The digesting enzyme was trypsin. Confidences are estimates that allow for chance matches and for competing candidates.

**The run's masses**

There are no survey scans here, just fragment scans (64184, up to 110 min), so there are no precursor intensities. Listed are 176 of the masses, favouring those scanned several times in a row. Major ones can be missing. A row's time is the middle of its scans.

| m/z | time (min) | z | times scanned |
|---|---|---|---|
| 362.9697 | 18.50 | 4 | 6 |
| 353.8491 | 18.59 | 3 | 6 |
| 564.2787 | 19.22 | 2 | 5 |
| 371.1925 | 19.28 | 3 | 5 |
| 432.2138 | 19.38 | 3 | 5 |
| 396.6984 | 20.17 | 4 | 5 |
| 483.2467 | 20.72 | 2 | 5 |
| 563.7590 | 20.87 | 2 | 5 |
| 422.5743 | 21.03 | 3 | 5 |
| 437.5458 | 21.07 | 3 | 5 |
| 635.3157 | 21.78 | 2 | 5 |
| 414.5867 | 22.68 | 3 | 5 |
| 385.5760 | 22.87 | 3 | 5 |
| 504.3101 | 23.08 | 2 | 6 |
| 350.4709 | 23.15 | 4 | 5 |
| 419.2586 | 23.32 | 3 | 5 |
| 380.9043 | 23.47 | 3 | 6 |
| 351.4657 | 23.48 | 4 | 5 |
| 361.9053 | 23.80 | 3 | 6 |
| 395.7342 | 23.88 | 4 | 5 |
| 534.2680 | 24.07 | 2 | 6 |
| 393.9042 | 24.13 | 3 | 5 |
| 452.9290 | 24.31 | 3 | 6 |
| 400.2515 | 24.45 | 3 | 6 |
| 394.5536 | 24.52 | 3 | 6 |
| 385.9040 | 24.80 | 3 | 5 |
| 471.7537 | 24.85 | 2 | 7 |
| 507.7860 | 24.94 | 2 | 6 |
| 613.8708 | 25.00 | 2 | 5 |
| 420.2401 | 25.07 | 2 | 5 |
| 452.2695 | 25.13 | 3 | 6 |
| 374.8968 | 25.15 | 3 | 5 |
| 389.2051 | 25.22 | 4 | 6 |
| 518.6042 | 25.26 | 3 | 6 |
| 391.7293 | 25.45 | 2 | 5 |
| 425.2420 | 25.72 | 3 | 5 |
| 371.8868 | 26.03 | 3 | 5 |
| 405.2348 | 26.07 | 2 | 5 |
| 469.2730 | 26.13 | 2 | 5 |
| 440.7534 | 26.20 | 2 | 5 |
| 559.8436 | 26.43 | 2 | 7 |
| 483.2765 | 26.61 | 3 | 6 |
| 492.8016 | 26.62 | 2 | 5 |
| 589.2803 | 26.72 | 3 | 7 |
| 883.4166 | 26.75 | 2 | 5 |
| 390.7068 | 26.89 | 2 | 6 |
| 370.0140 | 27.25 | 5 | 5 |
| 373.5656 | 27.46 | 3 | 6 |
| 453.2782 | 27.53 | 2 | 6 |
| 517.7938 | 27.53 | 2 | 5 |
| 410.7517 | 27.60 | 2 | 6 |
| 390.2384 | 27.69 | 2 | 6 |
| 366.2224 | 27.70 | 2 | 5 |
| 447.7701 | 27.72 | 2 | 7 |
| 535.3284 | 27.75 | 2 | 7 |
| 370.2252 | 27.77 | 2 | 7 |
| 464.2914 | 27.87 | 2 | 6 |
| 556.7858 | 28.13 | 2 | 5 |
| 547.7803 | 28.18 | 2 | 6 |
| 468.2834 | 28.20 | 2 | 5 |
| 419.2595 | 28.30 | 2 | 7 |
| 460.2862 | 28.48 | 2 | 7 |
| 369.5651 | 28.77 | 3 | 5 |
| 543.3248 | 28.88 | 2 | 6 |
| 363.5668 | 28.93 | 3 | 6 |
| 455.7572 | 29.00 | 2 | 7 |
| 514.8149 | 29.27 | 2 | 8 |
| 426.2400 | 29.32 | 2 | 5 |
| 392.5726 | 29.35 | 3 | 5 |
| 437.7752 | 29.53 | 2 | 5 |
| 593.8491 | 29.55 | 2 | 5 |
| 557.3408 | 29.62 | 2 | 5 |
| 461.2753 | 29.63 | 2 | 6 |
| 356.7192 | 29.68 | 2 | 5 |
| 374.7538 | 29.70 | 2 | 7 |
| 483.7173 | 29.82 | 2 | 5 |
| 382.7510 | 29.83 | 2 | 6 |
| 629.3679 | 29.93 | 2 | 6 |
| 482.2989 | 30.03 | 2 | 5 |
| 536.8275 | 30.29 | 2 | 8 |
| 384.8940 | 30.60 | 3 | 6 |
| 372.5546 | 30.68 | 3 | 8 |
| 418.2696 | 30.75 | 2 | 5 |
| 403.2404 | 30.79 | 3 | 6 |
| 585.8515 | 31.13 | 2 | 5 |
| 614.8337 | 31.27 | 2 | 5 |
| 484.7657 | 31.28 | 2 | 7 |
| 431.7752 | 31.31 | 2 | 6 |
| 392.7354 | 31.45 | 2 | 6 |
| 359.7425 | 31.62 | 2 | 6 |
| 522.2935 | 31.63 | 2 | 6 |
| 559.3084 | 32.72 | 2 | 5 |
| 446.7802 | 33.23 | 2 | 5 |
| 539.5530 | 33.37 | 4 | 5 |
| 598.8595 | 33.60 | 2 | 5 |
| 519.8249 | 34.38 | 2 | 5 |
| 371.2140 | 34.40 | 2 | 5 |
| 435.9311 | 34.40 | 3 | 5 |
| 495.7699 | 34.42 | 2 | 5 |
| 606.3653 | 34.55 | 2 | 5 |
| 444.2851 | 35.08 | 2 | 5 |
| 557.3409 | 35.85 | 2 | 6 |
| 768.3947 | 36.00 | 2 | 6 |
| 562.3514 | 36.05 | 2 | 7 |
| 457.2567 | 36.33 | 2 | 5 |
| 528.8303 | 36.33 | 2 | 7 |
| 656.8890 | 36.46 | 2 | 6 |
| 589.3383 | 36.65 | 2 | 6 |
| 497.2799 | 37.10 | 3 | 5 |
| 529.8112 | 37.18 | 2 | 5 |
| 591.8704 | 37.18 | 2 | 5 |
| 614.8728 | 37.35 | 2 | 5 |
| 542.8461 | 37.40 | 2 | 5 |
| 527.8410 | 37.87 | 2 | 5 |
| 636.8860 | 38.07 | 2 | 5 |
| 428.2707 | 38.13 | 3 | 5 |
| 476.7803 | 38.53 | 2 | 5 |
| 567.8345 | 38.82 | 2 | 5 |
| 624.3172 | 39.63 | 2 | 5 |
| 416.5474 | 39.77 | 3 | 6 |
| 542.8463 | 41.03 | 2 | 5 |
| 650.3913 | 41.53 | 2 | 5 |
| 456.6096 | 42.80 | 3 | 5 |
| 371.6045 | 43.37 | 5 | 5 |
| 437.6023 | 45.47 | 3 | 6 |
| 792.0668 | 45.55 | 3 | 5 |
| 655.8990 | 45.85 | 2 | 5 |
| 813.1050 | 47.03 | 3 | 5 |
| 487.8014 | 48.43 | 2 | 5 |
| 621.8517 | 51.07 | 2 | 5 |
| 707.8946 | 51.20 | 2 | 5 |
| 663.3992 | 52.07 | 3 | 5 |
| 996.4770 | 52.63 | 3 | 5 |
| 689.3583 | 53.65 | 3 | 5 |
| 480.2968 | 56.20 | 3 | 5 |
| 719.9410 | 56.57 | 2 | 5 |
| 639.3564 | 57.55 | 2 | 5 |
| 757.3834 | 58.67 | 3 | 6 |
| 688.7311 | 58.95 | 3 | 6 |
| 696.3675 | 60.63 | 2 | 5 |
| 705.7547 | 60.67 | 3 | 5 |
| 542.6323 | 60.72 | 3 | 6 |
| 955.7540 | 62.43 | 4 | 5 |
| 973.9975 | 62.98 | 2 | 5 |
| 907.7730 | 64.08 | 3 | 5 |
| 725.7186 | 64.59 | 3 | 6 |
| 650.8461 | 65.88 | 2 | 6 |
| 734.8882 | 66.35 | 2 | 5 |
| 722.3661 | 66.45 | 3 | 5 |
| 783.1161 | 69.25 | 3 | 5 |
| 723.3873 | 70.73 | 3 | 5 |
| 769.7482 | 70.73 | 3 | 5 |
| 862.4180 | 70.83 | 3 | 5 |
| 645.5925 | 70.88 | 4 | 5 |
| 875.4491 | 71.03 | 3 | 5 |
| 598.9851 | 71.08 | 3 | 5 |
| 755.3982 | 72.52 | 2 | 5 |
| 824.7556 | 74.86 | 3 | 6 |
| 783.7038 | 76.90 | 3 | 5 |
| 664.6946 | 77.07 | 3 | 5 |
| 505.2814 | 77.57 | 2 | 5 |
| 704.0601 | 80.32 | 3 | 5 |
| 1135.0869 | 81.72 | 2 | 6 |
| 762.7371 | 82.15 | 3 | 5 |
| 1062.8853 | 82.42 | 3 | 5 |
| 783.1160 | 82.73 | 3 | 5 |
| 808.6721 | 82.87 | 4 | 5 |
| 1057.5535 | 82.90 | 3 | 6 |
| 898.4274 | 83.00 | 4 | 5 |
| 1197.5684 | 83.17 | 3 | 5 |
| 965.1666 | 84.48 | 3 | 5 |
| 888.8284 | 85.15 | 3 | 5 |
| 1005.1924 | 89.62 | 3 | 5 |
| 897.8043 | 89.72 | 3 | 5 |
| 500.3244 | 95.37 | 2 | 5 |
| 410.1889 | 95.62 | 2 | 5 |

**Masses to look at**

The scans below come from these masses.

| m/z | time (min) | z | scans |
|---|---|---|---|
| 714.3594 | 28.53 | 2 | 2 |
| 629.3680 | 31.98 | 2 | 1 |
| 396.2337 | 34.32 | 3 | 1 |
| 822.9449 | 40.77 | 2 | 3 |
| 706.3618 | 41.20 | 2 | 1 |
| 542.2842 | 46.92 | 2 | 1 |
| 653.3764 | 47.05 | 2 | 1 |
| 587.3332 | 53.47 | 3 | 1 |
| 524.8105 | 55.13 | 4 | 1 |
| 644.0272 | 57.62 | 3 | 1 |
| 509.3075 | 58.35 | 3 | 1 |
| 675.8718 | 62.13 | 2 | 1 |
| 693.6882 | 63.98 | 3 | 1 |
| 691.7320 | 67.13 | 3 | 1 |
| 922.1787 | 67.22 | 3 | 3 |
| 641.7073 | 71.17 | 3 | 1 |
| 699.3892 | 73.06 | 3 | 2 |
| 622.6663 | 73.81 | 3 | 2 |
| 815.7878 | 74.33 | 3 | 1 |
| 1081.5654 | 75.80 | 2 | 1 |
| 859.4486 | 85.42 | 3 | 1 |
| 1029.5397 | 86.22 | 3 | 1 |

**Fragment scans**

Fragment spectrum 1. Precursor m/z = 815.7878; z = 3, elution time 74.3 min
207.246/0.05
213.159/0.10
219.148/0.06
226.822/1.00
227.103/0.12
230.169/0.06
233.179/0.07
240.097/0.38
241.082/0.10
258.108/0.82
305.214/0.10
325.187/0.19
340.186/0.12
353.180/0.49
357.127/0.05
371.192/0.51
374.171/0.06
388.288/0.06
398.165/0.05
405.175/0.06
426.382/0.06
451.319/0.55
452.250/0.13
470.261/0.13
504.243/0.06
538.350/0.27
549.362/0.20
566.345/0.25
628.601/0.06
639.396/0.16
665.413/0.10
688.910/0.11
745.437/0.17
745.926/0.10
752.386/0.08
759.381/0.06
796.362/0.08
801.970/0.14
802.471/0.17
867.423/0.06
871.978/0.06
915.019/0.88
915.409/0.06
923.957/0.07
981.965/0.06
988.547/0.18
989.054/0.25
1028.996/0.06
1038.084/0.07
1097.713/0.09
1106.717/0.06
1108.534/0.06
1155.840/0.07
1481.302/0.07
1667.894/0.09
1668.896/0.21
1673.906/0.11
Call: EQIVFPEINYDK(+304.21)VDK(+304.21) (prob. 0.99)
Peaks accounted for: int IV 213.159 | int PE 227.103 | b2-H2O 240.097 | b2-NH3 241.082 | b2 258.108 | whole tag 305.214 | int PEI 340.186 | b3-H2O 353.180 | b3 371.192 | int FPE 374.171 | y1 451.319 | b4-H2O 452.250 | b4 470.261 | y4^2 549.362 | y2 566.345 | y3 665.413 | y8^2 801.970 | y8^2 13C 802.471 | y10^2 915.019 | y11^2 988.547 | y11^2 13C 989.054 | y12^2 1038.084 | y4 1097.713

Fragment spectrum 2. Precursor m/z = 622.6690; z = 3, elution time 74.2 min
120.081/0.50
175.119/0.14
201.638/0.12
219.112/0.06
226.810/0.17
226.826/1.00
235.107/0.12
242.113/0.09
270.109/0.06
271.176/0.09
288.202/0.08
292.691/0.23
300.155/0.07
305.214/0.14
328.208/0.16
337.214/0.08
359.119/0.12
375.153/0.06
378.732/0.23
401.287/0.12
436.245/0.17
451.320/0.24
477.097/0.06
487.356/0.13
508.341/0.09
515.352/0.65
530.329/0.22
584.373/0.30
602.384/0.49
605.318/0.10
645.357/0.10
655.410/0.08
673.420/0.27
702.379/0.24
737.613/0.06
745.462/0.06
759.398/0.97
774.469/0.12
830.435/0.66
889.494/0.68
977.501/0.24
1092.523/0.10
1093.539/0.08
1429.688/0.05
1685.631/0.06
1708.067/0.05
Call: (+304.21)-PISATDFAGGDEIIR (prob. 0.99)
Peaks accounted for: imm(F) 120.081 | y1 175.119 | int FA 219.112 | y2-NH3 271.176 | y2 288.202 | whole tag 305.214 | int GGDE 359.119 | int SATD 375.153 | y3 401.287 | a2 487.356 | b2 515.352 | y4 530.329 | b3-H2O 584.373 | b3 602.384 | y5 645.357 | b4-H2O 655.410 | b4 673.420 | y6 702.379 | y7 759.398 | b5 774.469 | y8 830.435 | b6 889.494 | y9 977.501 | y10 1092.523

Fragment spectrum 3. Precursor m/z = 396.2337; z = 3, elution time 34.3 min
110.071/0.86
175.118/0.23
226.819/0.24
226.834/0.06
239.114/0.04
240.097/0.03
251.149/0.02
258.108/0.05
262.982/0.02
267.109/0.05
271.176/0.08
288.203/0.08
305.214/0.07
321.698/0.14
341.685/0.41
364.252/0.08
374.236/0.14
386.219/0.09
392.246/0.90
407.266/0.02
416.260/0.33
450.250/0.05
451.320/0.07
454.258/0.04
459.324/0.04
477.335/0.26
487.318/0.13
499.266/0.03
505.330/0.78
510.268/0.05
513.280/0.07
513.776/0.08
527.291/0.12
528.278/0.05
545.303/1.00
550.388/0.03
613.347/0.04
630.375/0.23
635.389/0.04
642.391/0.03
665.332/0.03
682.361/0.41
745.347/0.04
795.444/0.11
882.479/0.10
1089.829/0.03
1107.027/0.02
Call: (+304.21)-SLHEQLR (prob. 0.99)
Peaks accounted for: imm(H) 110.071 | y1 175.118 | int HE-CO 239.114 | int EQ-H2O 240.097 | int LH 251.149 | int EQ 258.108 | int HE 267.109 | y2-NH3 271.176 | y2 288.203 | whole tag 305.214 | b3^2 321.698 | y5^2 341.685 | a1 364.252 | b4^2 386.219 | b1 392.246 | y3 416.260 | b5^2 450.250 | a2 477.335 | b2-H2O 487.318 | b2 505.330 | y4-H2O 527.291 | y4-NH3 528.278 | y4 545.303 | b3 642.391 | y5-NH3 665.332 | y5 682.361 | y6 795.444

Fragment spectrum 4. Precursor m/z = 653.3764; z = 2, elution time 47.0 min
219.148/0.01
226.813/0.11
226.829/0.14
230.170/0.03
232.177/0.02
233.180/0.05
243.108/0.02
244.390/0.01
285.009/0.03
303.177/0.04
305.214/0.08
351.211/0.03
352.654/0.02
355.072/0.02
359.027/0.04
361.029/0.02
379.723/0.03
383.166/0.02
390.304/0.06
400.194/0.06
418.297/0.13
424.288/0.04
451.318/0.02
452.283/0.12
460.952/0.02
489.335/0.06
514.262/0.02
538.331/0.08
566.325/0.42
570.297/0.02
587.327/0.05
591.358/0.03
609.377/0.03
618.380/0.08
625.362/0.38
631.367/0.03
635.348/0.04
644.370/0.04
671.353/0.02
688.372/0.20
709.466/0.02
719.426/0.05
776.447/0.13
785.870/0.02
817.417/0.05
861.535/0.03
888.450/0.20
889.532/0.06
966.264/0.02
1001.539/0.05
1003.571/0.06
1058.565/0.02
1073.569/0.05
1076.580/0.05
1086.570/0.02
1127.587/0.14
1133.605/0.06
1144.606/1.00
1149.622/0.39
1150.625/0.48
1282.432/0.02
Call: (+304.21)-LAETGLNQR (prob. 0.99)
Peaks accounted for: y2 303.177 | whole tag 305.214 | a1 390.304 | y3-NH3 400.194 | b1 418.297 | b2 489.335 | y5-NH3 570.297 | y5 587.327 | b3 618.380 | precursor-H2O^2 644.370 | y6-NH3 671.353 | y6 688.372 | b4 719.426 | b5 776.447 | y7 817.417 | a6 861.535 | y8 888.450 | b6 889.532 | b7 1003.571

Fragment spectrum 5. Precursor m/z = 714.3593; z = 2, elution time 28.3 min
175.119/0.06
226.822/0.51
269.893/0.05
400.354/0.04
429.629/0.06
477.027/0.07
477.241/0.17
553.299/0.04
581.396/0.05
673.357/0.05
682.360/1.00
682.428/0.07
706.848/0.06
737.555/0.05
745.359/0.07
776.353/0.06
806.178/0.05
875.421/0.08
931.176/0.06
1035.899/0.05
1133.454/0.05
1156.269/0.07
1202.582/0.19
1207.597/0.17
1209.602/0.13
Call: (+304.21)-M(+15.99)TVPSDNTSR (prob. 0.90)
Peaks accounted for: y1 175.119 | y4 477.241 | b2 553.299 | precursor-CH4SO^2 682.360 | y7 776.353 | y8 875.421

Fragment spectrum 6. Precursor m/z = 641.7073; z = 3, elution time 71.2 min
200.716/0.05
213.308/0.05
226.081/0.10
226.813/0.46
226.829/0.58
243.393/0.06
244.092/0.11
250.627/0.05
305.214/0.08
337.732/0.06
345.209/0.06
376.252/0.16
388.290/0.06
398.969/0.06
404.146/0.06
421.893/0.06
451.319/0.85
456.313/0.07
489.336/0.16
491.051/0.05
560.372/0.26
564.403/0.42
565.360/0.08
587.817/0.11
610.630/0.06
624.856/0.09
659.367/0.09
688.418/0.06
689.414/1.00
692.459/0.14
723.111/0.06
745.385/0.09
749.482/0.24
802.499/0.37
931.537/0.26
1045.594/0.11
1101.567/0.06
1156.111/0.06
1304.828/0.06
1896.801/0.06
Call: (+304.21)-ALAELENEGQIK(+304.21) (prob. 0.99)
Peaks accounted for: int EN-H2O 226.081 | int EN 244.092 | whole tag 305.214 | b1 376.252 | y1 451.319 | b2 489.336 | b3 560.372 | y2 564.403 | b4 689.414 | y3 692.459 | y4 749.482 | b5 802.499 | b6 931.537

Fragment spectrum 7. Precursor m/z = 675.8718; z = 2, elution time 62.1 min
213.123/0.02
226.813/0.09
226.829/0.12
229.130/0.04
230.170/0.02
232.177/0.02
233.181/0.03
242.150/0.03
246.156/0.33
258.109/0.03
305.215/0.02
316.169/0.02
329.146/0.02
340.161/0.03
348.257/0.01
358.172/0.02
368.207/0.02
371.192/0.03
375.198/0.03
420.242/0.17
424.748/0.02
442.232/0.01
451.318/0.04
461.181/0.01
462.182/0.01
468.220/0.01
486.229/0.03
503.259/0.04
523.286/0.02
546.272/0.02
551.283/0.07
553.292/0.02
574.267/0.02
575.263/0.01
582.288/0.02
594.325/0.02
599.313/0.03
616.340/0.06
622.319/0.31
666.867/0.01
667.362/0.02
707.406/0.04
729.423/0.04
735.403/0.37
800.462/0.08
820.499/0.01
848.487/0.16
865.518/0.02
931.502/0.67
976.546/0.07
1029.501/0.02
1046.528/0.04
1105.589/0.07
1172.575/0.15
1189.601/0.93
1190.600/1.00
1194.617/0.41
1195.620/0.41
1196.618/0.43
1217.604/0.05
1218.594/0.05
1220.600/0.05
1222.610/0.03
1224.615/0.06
Call: (+304.21)-DMAILQEAR (prob. 0.99)
Peaks accounted for: y2-NH3 229.130 | y2 246.156 | whole tag 305.215 | int MAI 316.169 | int QEA 329.146 | y3-NH3 358.172 | int LQE 371.192 | y3 375.198 | b1 420.242 | int LQEA 442.232 | y4-NH3 486.229 | y4 503.259 | a2 523.286 | b2 551.283 | a3 594.325 | y5-NH3 599.313 | y5 616.340 | b3 622.319 | precursor-H2O^2 666.867 | precursor-NH3^2 667.362 | a4 707.406 | y6 729.423 | b4 735.403 | y7 800.462 | b5 848.487 | y8 931.502 | b6 976.546 | b7 1105.589

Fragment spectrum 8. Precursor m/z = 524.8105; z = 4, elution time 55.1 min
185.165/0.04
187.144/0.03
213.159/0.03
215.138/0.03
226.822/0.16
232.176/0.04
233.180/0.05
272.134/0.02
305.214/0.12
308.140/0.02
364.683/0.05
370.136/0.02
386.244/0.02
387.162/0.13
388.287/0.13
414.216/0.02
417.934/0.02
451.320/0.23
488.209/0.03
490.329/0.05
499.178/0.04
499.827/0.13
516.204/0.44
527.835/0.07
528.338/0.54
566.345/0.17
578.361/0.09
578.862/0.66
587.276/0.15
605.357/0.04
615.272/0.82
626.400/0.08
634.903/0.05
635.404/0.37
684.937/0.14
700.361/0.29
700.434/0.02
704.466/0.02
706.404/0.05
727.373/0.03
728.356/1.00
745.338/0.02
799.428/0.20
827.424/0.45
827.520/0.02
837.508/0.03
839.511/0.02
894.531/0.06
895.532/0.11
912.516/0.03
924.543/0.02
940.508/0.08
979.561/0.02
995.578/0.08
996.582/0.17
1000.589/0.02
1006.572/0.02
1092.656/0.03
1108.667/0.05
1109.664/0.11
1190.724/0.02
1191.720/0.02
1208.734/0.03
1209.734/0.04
Call: RDDEVIVLTGK(+304.21)DK(+304.21) (prob. 0.99)
Peaks accounted for: int VI-CO 185.165 | int LT-CO 187.144 | int VI 213.159 | int LT 215.138 | b2 272.134 | whole tag 305.214 | b5^2 308.140 | b6^2 364.683 | b3-NH3 370.136 | y5^3 386.244 | b3 387.162 | b7^2 414.216 | y1 451.320 | a4 488.209 | int GK(+304.21) 490.329 | b4-NH3 499.178 | y3^2 499.827 | b4 516.204 | y4^2 528.338 | y2 566.345 | y5^2 578.862 | a5 587.276 | int GK(+304.21)D 605.357 | b5 615.272 | y6-H2O^2 626.400 | y6^2 635.404 | y7^2 684.937 | a6 700.361 | int LTGK(+304.21) 704.466 | int TGK(+304.21)D 706.404 | b6 728.356 | a7 799.428 | b7 827.424 | a8 912.516 | b8 940.508

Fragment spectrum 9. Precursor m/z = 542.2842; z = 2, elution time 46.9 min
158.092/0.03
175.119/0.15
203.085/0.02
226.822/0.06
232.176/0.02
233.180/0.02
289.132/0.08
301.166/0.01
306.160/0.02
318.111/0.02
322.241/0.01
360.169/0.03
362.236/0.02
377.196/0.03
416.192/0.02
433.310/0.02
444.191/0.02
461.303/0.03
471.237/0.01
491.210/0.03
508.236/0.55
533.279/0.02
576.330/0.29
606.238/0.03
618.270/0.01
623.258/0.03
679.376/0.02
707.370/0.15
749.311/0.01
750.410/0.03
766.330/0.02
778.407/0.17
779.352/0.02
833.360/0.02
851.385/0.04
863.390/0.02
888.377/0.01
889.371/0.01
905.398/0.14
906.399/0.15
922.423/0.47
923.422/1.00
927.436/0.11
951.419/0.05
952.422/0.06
Call: (+304.21)-GVDMAMR (prob. 0.99)
Peaks accounted for: y1-NH3 158.092 | y1 175.119 | int MA 203.085 | y2-NH3 289.132 | y2 306.160 | int DMA 318.111 | y3-NH3 360.169 | b1 362.236 | y3 377.196 | a2 433.310 | b2 461.303 | y4-NH3 491.210 | y4 508.236 | precursor-H2O^2 533.279 | b3 576.330 | y5-NH3 606.238 | y5 623.258 | a4 679.376 | b4 707.370 | a5 750.410 | b5 778.407

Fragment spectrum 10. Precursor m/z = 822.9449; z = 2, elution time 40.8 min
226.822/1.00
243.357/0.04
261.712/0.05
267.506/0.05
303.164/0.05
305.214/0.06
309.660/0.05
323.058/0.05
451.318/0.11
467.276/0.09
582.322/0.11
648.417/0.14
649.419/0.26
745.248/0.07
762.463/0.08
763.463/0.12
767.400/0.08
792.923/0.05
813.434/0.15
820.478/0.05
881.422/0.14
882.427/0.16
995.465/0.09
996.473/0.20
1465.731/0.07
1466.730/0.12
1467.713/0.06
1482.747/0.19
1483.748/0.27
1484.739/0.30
Call: (+304.21)-YNANDNPTK(+304.21) (prob. 0.99)
Peaks accounted for: whole tag 305.214 | y1 451.318 | b2 582.322 | y3 649.419 | y4 763.463 | b4 767.400 | b5 882.427 | b6 996.473

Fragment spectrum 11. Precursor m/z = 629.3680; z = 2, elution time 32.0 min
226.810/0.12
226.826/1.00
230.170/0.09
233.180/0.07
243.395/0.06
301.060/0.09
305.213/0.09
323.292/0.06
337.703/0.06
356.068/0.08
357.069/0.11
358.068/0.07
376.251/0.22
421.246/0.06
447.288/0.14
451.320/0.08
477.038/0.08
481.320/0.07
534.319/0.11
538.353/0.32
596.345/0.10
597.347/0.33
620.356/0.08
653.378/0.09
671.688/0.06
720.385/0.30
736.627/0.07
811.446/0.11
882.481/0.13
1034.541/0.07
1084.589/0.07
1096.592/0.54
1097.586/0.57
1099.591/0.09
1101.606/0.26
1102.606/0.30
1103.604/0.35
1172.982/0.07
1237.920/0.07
Call: (+304.21)-AASADSK(+304.21) (prob. 0.99)
Peaks accounted for: whole tag 305.213 | b1 376.251 | b2 447.288 | y1 451.320 | b3 534.319 | y2 538.353 | y3 653.378 | b5 720.385 | y5 811.446 | y6 882.481

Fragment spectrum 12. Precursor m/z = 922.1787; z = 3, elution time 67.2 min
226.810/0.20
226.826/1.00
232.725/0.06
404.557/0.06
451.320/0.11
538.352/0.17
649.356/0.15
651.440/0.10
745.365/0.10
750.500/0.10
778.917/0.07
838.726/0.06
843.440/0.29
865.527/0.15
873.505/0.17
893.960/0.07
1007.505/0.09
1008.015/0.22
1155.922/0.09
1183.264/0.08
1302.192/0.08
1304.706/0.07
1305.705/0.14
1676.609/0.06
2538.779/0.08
Call: (+304.21)-EK(+304.21)GQMN(+0.98)TSAETIDVLSK(+304.21) (prob. 0.65); alternatively (+304.21)-EK(+304.21)GQ(+0.98)MNTSAETIDVLSK(+304.21) (prob. 0.30)
Too few site-determining ions to place the modification firmly.
Peaks accounted for, assuming the first: y1 451.320 | y2 538.352 | b6^2 649.356 | y3 651.440 | y4 750.500 | b9^2 778.917 | b10^2 843.440 | y5 865.527 | b11^2 893.960 | b13^2 1008.015

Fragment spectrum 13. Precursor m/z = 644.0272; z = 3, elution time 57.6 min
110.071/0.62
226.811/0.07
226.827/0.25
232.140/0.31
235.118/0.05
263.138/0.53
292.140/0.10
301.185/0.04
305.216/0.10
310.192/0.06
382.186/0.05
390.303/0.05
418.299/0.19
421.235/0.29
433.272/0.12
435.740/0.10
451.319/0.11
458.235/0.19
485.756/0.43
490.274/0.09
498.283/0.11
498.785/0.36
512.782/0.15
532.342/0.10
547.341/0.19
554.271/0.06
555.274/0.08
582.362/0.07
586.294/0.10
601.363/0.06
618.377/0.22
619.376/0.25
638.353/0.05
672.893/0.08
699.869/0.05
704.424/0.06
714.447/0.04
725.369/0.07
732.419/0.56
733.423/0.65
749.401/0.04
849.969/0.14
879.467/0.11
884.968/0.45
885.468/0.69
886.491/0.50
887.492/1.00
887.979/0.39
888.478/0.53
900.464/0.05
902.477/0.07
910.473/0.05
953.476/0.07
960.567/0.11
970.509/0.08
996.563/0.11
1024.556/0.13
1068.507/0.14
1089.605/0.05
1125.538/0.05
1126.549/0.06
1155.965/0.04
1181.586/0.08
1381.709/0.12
Call: (+304.21)-QVSIIDEVRQPEGR (prob. 0.99)
Peaks accounted for: y2 232.140 | whole tag 305.216 | y7^2 421.235 | b1 433.272 | y4 458.235 | y8^2 485.756 | b2 532.342 | y5 586.294 | b3-H2O 601.363 | b3 619.376 | precursor-NH3^3 638.353 | b9^2 672.893 | y12^2 699.869 | b4-H2O 714.447 | y6-NH3 725.369 | y13^2 749.401 | b12^2 849.969 | y8-NH3 953.476 | b6 960.567 | y8 970.509 | y9-NH3 1068.507 | b7 1089.605 | y10-NH3 1181.586 | y12-NH3 1381.709

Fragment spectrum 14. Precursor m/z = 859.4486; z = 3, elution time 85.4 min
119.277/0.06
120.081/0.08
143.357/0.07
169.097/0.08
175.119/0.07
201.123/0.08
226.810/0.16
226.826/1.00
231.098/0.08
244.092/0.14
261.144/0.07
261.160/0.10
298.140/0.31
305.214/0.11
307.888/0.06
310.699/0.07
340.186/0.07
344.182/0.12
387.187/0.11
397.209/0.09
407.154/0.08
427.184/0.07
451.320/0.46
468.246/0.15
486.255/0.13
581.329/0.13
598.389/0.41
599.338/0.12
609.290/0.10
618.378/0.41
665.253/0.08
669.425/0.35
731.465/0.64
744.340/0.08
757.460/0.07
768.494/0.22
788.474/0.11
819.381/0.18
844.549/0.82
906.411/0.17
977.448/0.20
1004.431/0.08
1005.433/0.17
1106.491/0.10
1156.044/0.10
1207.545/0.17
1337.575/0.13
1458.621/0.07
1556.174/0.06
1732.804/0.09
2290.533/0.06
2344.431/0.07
Call: (+304.21)-ALEIIPAEVETEASGNMNLDR (prob. 0.90)
Peaks accounted for: y1 175.119 | int PAE 298.140 | whole tag 305.214 | int PAEV 397.209 | b3 618.378 | b4 731.465 | y6-H2O 744.340 | y7 819.381 | b5 844.549 | y8 906.411 | y9 977.448 | y10 1106.491 | y11 1207.545

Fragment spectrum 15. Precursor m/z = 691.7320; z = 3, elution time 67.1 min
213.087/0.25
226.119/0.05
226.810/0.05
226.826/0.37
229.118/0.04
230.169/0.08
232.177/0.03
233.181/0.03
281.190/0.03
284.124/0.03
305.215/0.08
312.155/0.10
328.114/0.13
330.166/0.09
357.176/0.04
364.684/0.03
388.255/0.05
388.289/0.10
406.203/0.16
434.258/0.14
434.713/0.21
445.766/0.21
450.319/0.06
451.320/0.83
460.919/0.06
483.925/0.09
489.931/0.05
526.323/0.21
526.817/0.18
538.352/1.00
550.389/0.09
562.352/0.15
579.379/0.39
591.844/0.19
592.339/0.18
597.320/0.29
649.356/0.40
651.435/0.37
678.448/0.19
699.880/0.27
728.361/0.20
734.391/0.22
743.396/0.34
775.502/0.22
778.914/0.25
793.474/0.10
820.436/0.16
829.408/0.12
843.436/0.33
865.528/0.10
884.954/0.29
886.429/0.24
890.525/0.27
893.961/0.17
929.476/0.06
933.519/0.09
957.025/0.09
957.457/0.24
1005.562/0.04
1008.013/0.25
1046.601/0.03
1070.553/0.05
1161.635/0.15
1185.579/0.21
Call: (+304.21)-DTVEAIIDHPQVK(+304.21) (prob. 0.99)
Peaks accounted for: whole tag 305.215 | y4^2 388.255 | y1 451.320 | y2 550.389 | y3 678.448 | y4 775.502 | b5 820.436 | b6 933.519 | b7 1046.601 | b8 1161.635
Likely also present: (+304.21)-EYMTGALDPDVQK(+304.21) (3+, m/z 692.37): y2 579.379 | b2 597.320 | b3 728.361 | y4 793.474 | b4 829.408 | b5 886.429 | y5 890.525 | y6 1005.562 | b7 1070.553 | b8 1185.579

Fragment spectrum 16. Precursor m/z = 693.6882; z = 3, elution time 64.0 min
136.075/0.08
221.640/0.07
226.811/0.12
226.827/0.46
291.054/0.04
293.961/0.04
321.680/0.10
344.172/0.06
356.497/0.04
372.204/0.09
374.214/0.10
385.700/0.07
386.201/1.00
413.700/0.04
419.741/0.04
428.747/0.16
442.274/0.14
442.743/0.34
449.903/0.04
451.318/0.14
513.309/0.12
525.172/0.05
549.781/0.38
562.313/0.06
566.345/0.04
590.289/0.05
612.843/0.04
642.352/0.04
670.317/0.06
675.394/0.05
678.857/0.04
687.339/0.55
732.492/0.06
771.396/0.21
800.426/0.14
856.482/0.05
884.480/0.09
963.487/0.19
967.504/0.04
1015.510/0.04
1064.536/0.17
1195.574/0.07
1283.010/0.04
Call: (+304.21)-HAEEIMTYLPTDQAR (prob. 0.99)
Peaks accounted for: imm(Y) 136.075 | b1^2 221.640 | b3^2 321.680 | y6^2 344.172 | y3 374.214 | b4^2 386.201 | b1 442.274 | b5^2 442.743 | b2 513.309 | b7-H2O^2 549.781 | y5 590.289 | b3 642.352 | y6-NH3 670.317 | y6 687.339 | b4 771.396 | y7 800.426 | a5 856.482 | b5 884.480 | y8 963.487 | b6 1015.510 | y9 1064.536 | y10 1195.574

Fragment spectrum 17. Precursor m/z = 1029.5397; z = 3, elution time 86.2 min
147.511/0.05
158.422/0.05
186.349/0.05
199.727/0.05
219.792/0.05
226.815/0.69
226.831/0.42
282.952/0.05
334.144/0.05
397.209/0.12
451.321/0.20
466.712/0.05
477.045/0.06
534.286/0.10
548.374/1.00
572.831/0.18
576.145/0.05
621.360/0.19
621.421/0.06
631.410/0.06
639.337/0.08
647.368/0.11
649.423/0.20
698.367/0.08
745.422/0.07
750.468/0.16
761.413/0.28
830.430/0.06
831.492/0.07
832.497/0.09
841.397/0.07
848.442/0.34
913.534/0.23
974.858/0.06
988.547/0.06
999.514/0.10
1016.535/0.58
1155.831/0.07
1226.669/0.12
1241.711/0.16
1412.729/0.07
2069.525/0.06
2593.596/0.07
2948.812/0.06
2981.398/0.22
Call: (+304.21)-NDLNSPAPLGELESDAFVYTTPK(+304.21) (prob. 0.99)
Peaks accounted for: int PLGE 397.209 | y1 451.321 | b2 534.286 | y2 548.374 | y3-H2O 631.410 | int PLGELE 639.337 | b3 647.368 | y3 649.423 | y4 750.468 | b4 761.413 | b5-H2O 830.430 | b5 848.442 | y5 913.534 | a7 988.547 | b7-NH3 999.514 | b7 1016.535 | b9 1226.669 | b11 1412.729

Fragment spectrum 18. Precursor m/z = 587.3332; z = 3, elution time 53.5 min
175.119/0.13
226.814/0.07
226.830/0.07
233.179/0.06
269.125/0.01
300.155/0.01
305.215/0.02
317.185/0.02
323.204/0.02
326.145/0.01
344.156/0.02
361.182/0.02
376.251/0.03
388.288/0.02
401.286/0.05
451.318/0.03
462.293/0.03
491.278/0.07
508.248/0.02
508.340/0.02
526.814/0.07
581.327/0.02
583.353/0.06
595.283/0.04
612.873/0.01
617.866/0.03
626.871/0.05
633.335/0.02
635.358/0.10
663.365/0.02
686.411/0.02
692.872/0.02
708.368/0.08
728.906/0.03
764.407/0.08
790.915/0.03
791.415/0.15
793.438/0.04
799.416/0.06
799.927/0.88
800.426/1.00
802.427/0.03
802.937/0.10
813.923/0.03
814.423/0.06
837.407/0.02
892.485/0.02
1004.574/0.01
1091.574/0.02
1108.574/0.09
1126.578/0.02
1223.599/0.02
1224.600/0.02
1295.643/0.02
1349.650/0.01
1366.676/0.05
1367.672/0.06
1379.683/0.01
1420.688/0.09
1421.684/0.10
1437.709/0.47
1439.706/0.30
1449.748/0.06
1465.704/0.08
Call: (+304.21)-ADK(+304.21)ELSFGER (prob. 0.99)
Peaks accounted for: y1 175.119 | whole tag 305.215 | y3-NH3 344.156 | y3 361.182 | b1 376.251 | b3^2 462.293 | b2 491.278 | y4 508.248 | b4^2 526.814 | precursor-H2O^3 581.327 | b5^2 583.353 | y5 595.283 | b6-H2O^2 617.866 | b6^2 626.871 | y8^2 635.358 | y9^2 692.872 | y6 708.368 | b9^2 793.438 | y7 837.407

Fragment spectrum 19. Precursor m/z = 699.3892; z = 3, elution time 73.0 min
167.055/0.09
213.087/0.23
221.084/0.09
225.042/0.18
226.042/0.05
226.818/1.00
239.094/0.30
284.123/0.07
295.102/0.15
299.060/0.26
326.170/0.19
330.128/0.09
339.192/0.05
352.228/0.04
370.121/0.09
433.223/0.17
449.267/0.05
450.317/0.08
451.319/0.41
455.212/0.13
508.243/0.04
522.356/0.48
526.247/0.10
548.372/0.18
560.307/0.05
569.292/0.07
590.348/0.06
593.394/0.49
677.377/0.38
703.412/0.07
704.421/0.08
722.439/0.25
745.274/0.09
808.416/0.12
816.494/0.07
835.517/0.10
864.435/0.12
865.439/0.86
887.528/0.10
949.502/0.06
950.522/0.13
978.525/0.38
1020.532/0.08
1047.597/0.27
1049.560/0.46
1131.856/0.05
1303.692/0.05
Call: (+304.21)-GSVEMGIAPDLEAAK(+304.21) (prob. 0.99)
Peaks accounted for: int PD 213.087 | int APD 284.123 | int PDL 326.170 | b2 449.267 | y1 451.319 | int PDLE 455.212 | y2 522.356 | int PDLEA 526.247 | y3 593.394 | b4 677.377 | y4-H2O 704.421 | y4 722.439 | b5 808.416 | y5 835.517 | b6 865.439 | a7 950.522 | b7 978.525 | y7 1047.597 | b8 1049.560
Likely also present: (+304.21)-GIDMLDAPVSGGEPK(+304.21) (3+, m/z 698.72): y2 548.372 | b3 590.348 | b6 949.502 | b7 1020.532 | b10 1303.692

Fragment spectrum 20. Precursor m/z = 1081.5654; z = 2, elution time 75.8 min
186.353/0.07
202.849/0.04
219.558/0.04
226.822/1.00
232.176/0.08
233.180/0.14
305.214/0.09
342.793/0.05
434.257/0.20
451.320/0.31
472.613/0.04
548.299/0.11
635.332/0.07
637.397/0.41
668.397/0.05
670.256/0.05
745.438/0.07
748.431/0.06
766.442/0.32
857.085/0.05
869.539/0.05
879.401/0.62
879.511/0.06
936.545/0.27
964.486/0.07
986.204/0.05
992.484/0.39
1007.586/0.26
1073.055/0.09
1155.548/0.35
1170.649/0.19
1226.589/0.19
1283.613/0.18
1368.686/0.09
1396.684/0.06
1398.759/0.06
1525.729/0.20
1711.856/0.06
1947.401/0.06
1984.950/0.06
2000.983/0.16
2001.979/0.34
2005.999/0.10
Call: (+304.21)-ENSEDIYAGIEWK(+304.21) (prob. 0.99)
Peaks accounted for: whole tag 305.214 | b1 434.257 | y1 451.320 | b2 548.299 | b3 635.332 | y2 637.397 | y3-H2O 748.431 | y3 766.442 | b5 879.401 | y5 936.545 | a6 964.486 | b6 992.484 | y6 1007.586 | precursor-NH3^2 1073.055 | b7 1155.548 | y7 1170.649 | b8 1226.589 | b9 1283.613 | b10 1396.684 | y9 1398.759 | b11 1525.729 | y12-NH3 1711.856

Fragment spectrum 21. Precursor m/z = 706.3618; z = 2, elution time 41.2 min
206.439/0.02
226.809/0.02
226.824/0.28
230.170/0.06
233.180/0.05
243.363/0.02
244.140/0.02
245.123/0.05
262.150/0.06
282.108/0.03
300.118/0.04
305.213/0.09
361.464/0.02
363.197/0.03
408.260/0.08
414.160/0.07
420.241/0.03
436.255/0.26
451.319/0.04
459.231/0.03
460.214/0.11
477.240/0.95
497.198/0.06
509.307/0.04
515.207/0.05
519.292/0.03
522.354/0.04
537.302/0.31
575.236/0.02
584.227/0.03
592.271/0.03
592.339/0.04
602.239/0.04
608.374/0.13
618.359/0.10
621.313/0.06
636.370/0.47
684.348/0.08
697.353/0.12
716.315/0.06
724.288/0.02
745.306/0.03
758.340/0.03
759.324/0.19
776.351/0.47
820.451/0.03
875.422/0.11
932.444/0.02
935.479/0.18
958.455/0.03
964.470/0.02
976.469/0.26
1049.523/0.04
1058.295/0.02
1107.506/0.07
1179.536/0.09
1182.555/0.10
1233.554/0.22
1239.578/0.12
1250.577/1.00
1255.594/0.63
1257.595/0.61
Against scan 5, the neutral mass is about 15.99 Da lighter. The peaks in common include that scan's y4, y7 and y8. Shifted by that mass: scan 5's b2 to 537.302.
Call: (+304.21)-MTVPSDNTSR (prob. 0.99)
Peaks accounted for: y2-H2O 244.140 | y2-NH3 245.123 | y2 262.150 | int PSD-H2O 282.108 | int PSD 300.118 | whole tag 305.213 | y3 363.197 | a1 408.260 | int PSDN 414.160 | b1 436.255 | y4-H2O 459.231 | y4-NH3 460.214 | y4 477.240 | a2 509.307 | int PSDNT 515.207 | b2-H2O 519.292 | b2 537.302 | y5-NH3 575.236 | y5 592.271 | int PSDNTS 602.239 | a3 608.374 | b3-H2O 618.359 | b3 636.370 | precursor-H2O^2 697.353 | y7-H2O 758.340 | y7-NH3 759.324 | y7 776.351 | b5 820.451 | y8 875.422 | b6 935.479 | y9-H2O 958.455 | y9 976.469 | b7 1049.523

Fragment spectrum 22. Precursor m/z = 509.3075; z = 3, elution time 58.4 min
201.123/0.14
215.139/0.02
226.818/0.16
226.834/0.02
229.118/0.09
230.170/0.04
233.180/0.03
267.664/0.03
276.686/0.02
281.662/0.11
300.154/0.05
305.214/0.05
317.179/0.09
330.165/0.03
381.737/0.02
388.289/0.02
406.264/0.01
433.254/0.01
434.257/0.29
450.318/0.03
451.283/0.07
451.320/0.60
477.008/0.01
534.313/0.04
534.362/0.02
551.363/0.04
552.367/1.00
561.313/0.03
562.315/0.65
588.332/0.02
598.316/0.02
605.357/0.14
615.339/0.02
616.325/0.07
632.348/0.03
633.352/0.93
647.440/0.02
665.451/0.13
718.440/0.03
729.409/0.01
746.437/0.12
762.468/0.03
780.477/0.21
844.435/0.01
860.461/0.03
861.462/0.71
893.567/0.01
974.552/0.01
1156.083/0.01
Call: (+304.21)-EQALDITK(+304.21) (prob. 0.50); alternatively (+304.21)-EQALDLTK(+304.21) (prob. 0.50)
The sequence fits with Ile and with Leu.
Peaks accounted for, assuming the first: int LD-CO 201.123 | int IT 215.139 | int LD 229.118 | y2^2 276.686 | int ALD 300.154 | whole tag 305.214 | int DIT 330.165 | y4-H2O^2 381.737 | a1 406.264 | b1 434.257 | y1 451.320 | y2-H2O 534.362 | y2 552.367 | b2 562.315 | a3 605.357 | b3-H2O 615.339 | b3-NH3 616.325 | b3 633.352 | y3-H2O 647.440 | y3 665.451 | a4 718.440 | b4-NH3 729.409 | b4 746.437 | y4-H2O 762.468 | y4 780.477 | b5-NH3 844.435 | b5 861.462 | y5 893.567 | b6 974.552

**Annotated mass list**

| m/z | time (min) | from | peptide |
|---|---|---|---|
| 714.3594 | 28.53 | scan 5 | (+304.21)-M(+15.99)TVPSDNTSR |
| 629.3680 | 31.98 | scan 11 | (+304.21)-AASADSK(+304.21) |
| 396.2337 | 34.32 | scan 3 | (+304.21)-SLHEQLR |
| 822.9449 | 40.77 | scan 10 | (+304.21)-YNANDNPTK(+304.21) |
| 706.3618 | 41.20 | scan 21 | (+304.21)-MTVPSDNTSR |
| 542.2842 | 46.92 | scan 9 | (+304.21)-GVDMAMR |
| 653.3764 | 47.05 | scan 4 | (+304.21)-LAETGLNQR |
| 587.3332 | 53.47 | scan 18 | (+304.21)-ADK(+304.21)ELSFGER |
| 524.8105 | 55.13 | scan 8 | RDDEVIVLTGK(+304.21)DK(+304.21) |
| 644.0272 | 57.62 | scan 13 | (+304.21)-QVSIIDEVRQPEGR |
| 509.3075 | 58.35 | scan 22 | (+304.21)-EQALDITK(+304.21) (I or L uncertain) |
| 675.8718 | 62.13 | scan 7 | (+304.21)-DMAILQEAR |
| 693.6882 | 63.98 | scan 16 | (+304.21)-HAEEIMTYLPTDQAR |
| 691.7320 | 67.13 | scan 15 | (+304.21)-DTVEAIIDHPQVK(+304.21) |
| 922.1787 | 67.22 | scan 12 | (+304.21)-EK(+304.21)GQMN(+0.98)TSAETIDVLSK(+304.21) (site uncertain) |
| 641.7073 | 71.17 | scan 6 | (+304.21)-ALAELENEGQIK(+304.21) |
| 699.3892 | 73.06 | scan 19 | (+304.21)-GSVEMGIAPDLEAAK(+304.21) |
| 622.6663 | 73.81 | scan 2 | (+304.21)-PISATDFAGGDEIIR |
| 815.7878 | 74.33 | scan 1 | EQIVFPEINYDK(+304.21)VDK(+304.21) |
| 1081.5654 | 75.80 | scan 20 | (+304.21)-ENSEDIYAGIEWK(+304.21) |
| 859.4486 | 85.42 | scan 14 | (+304.21)-ALEIIPAEVETEASGNMNLDR |
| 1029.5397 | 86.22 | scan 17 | (+304.21)-NDLNSPAPLGELESDAFVYTTPK(+304.21) |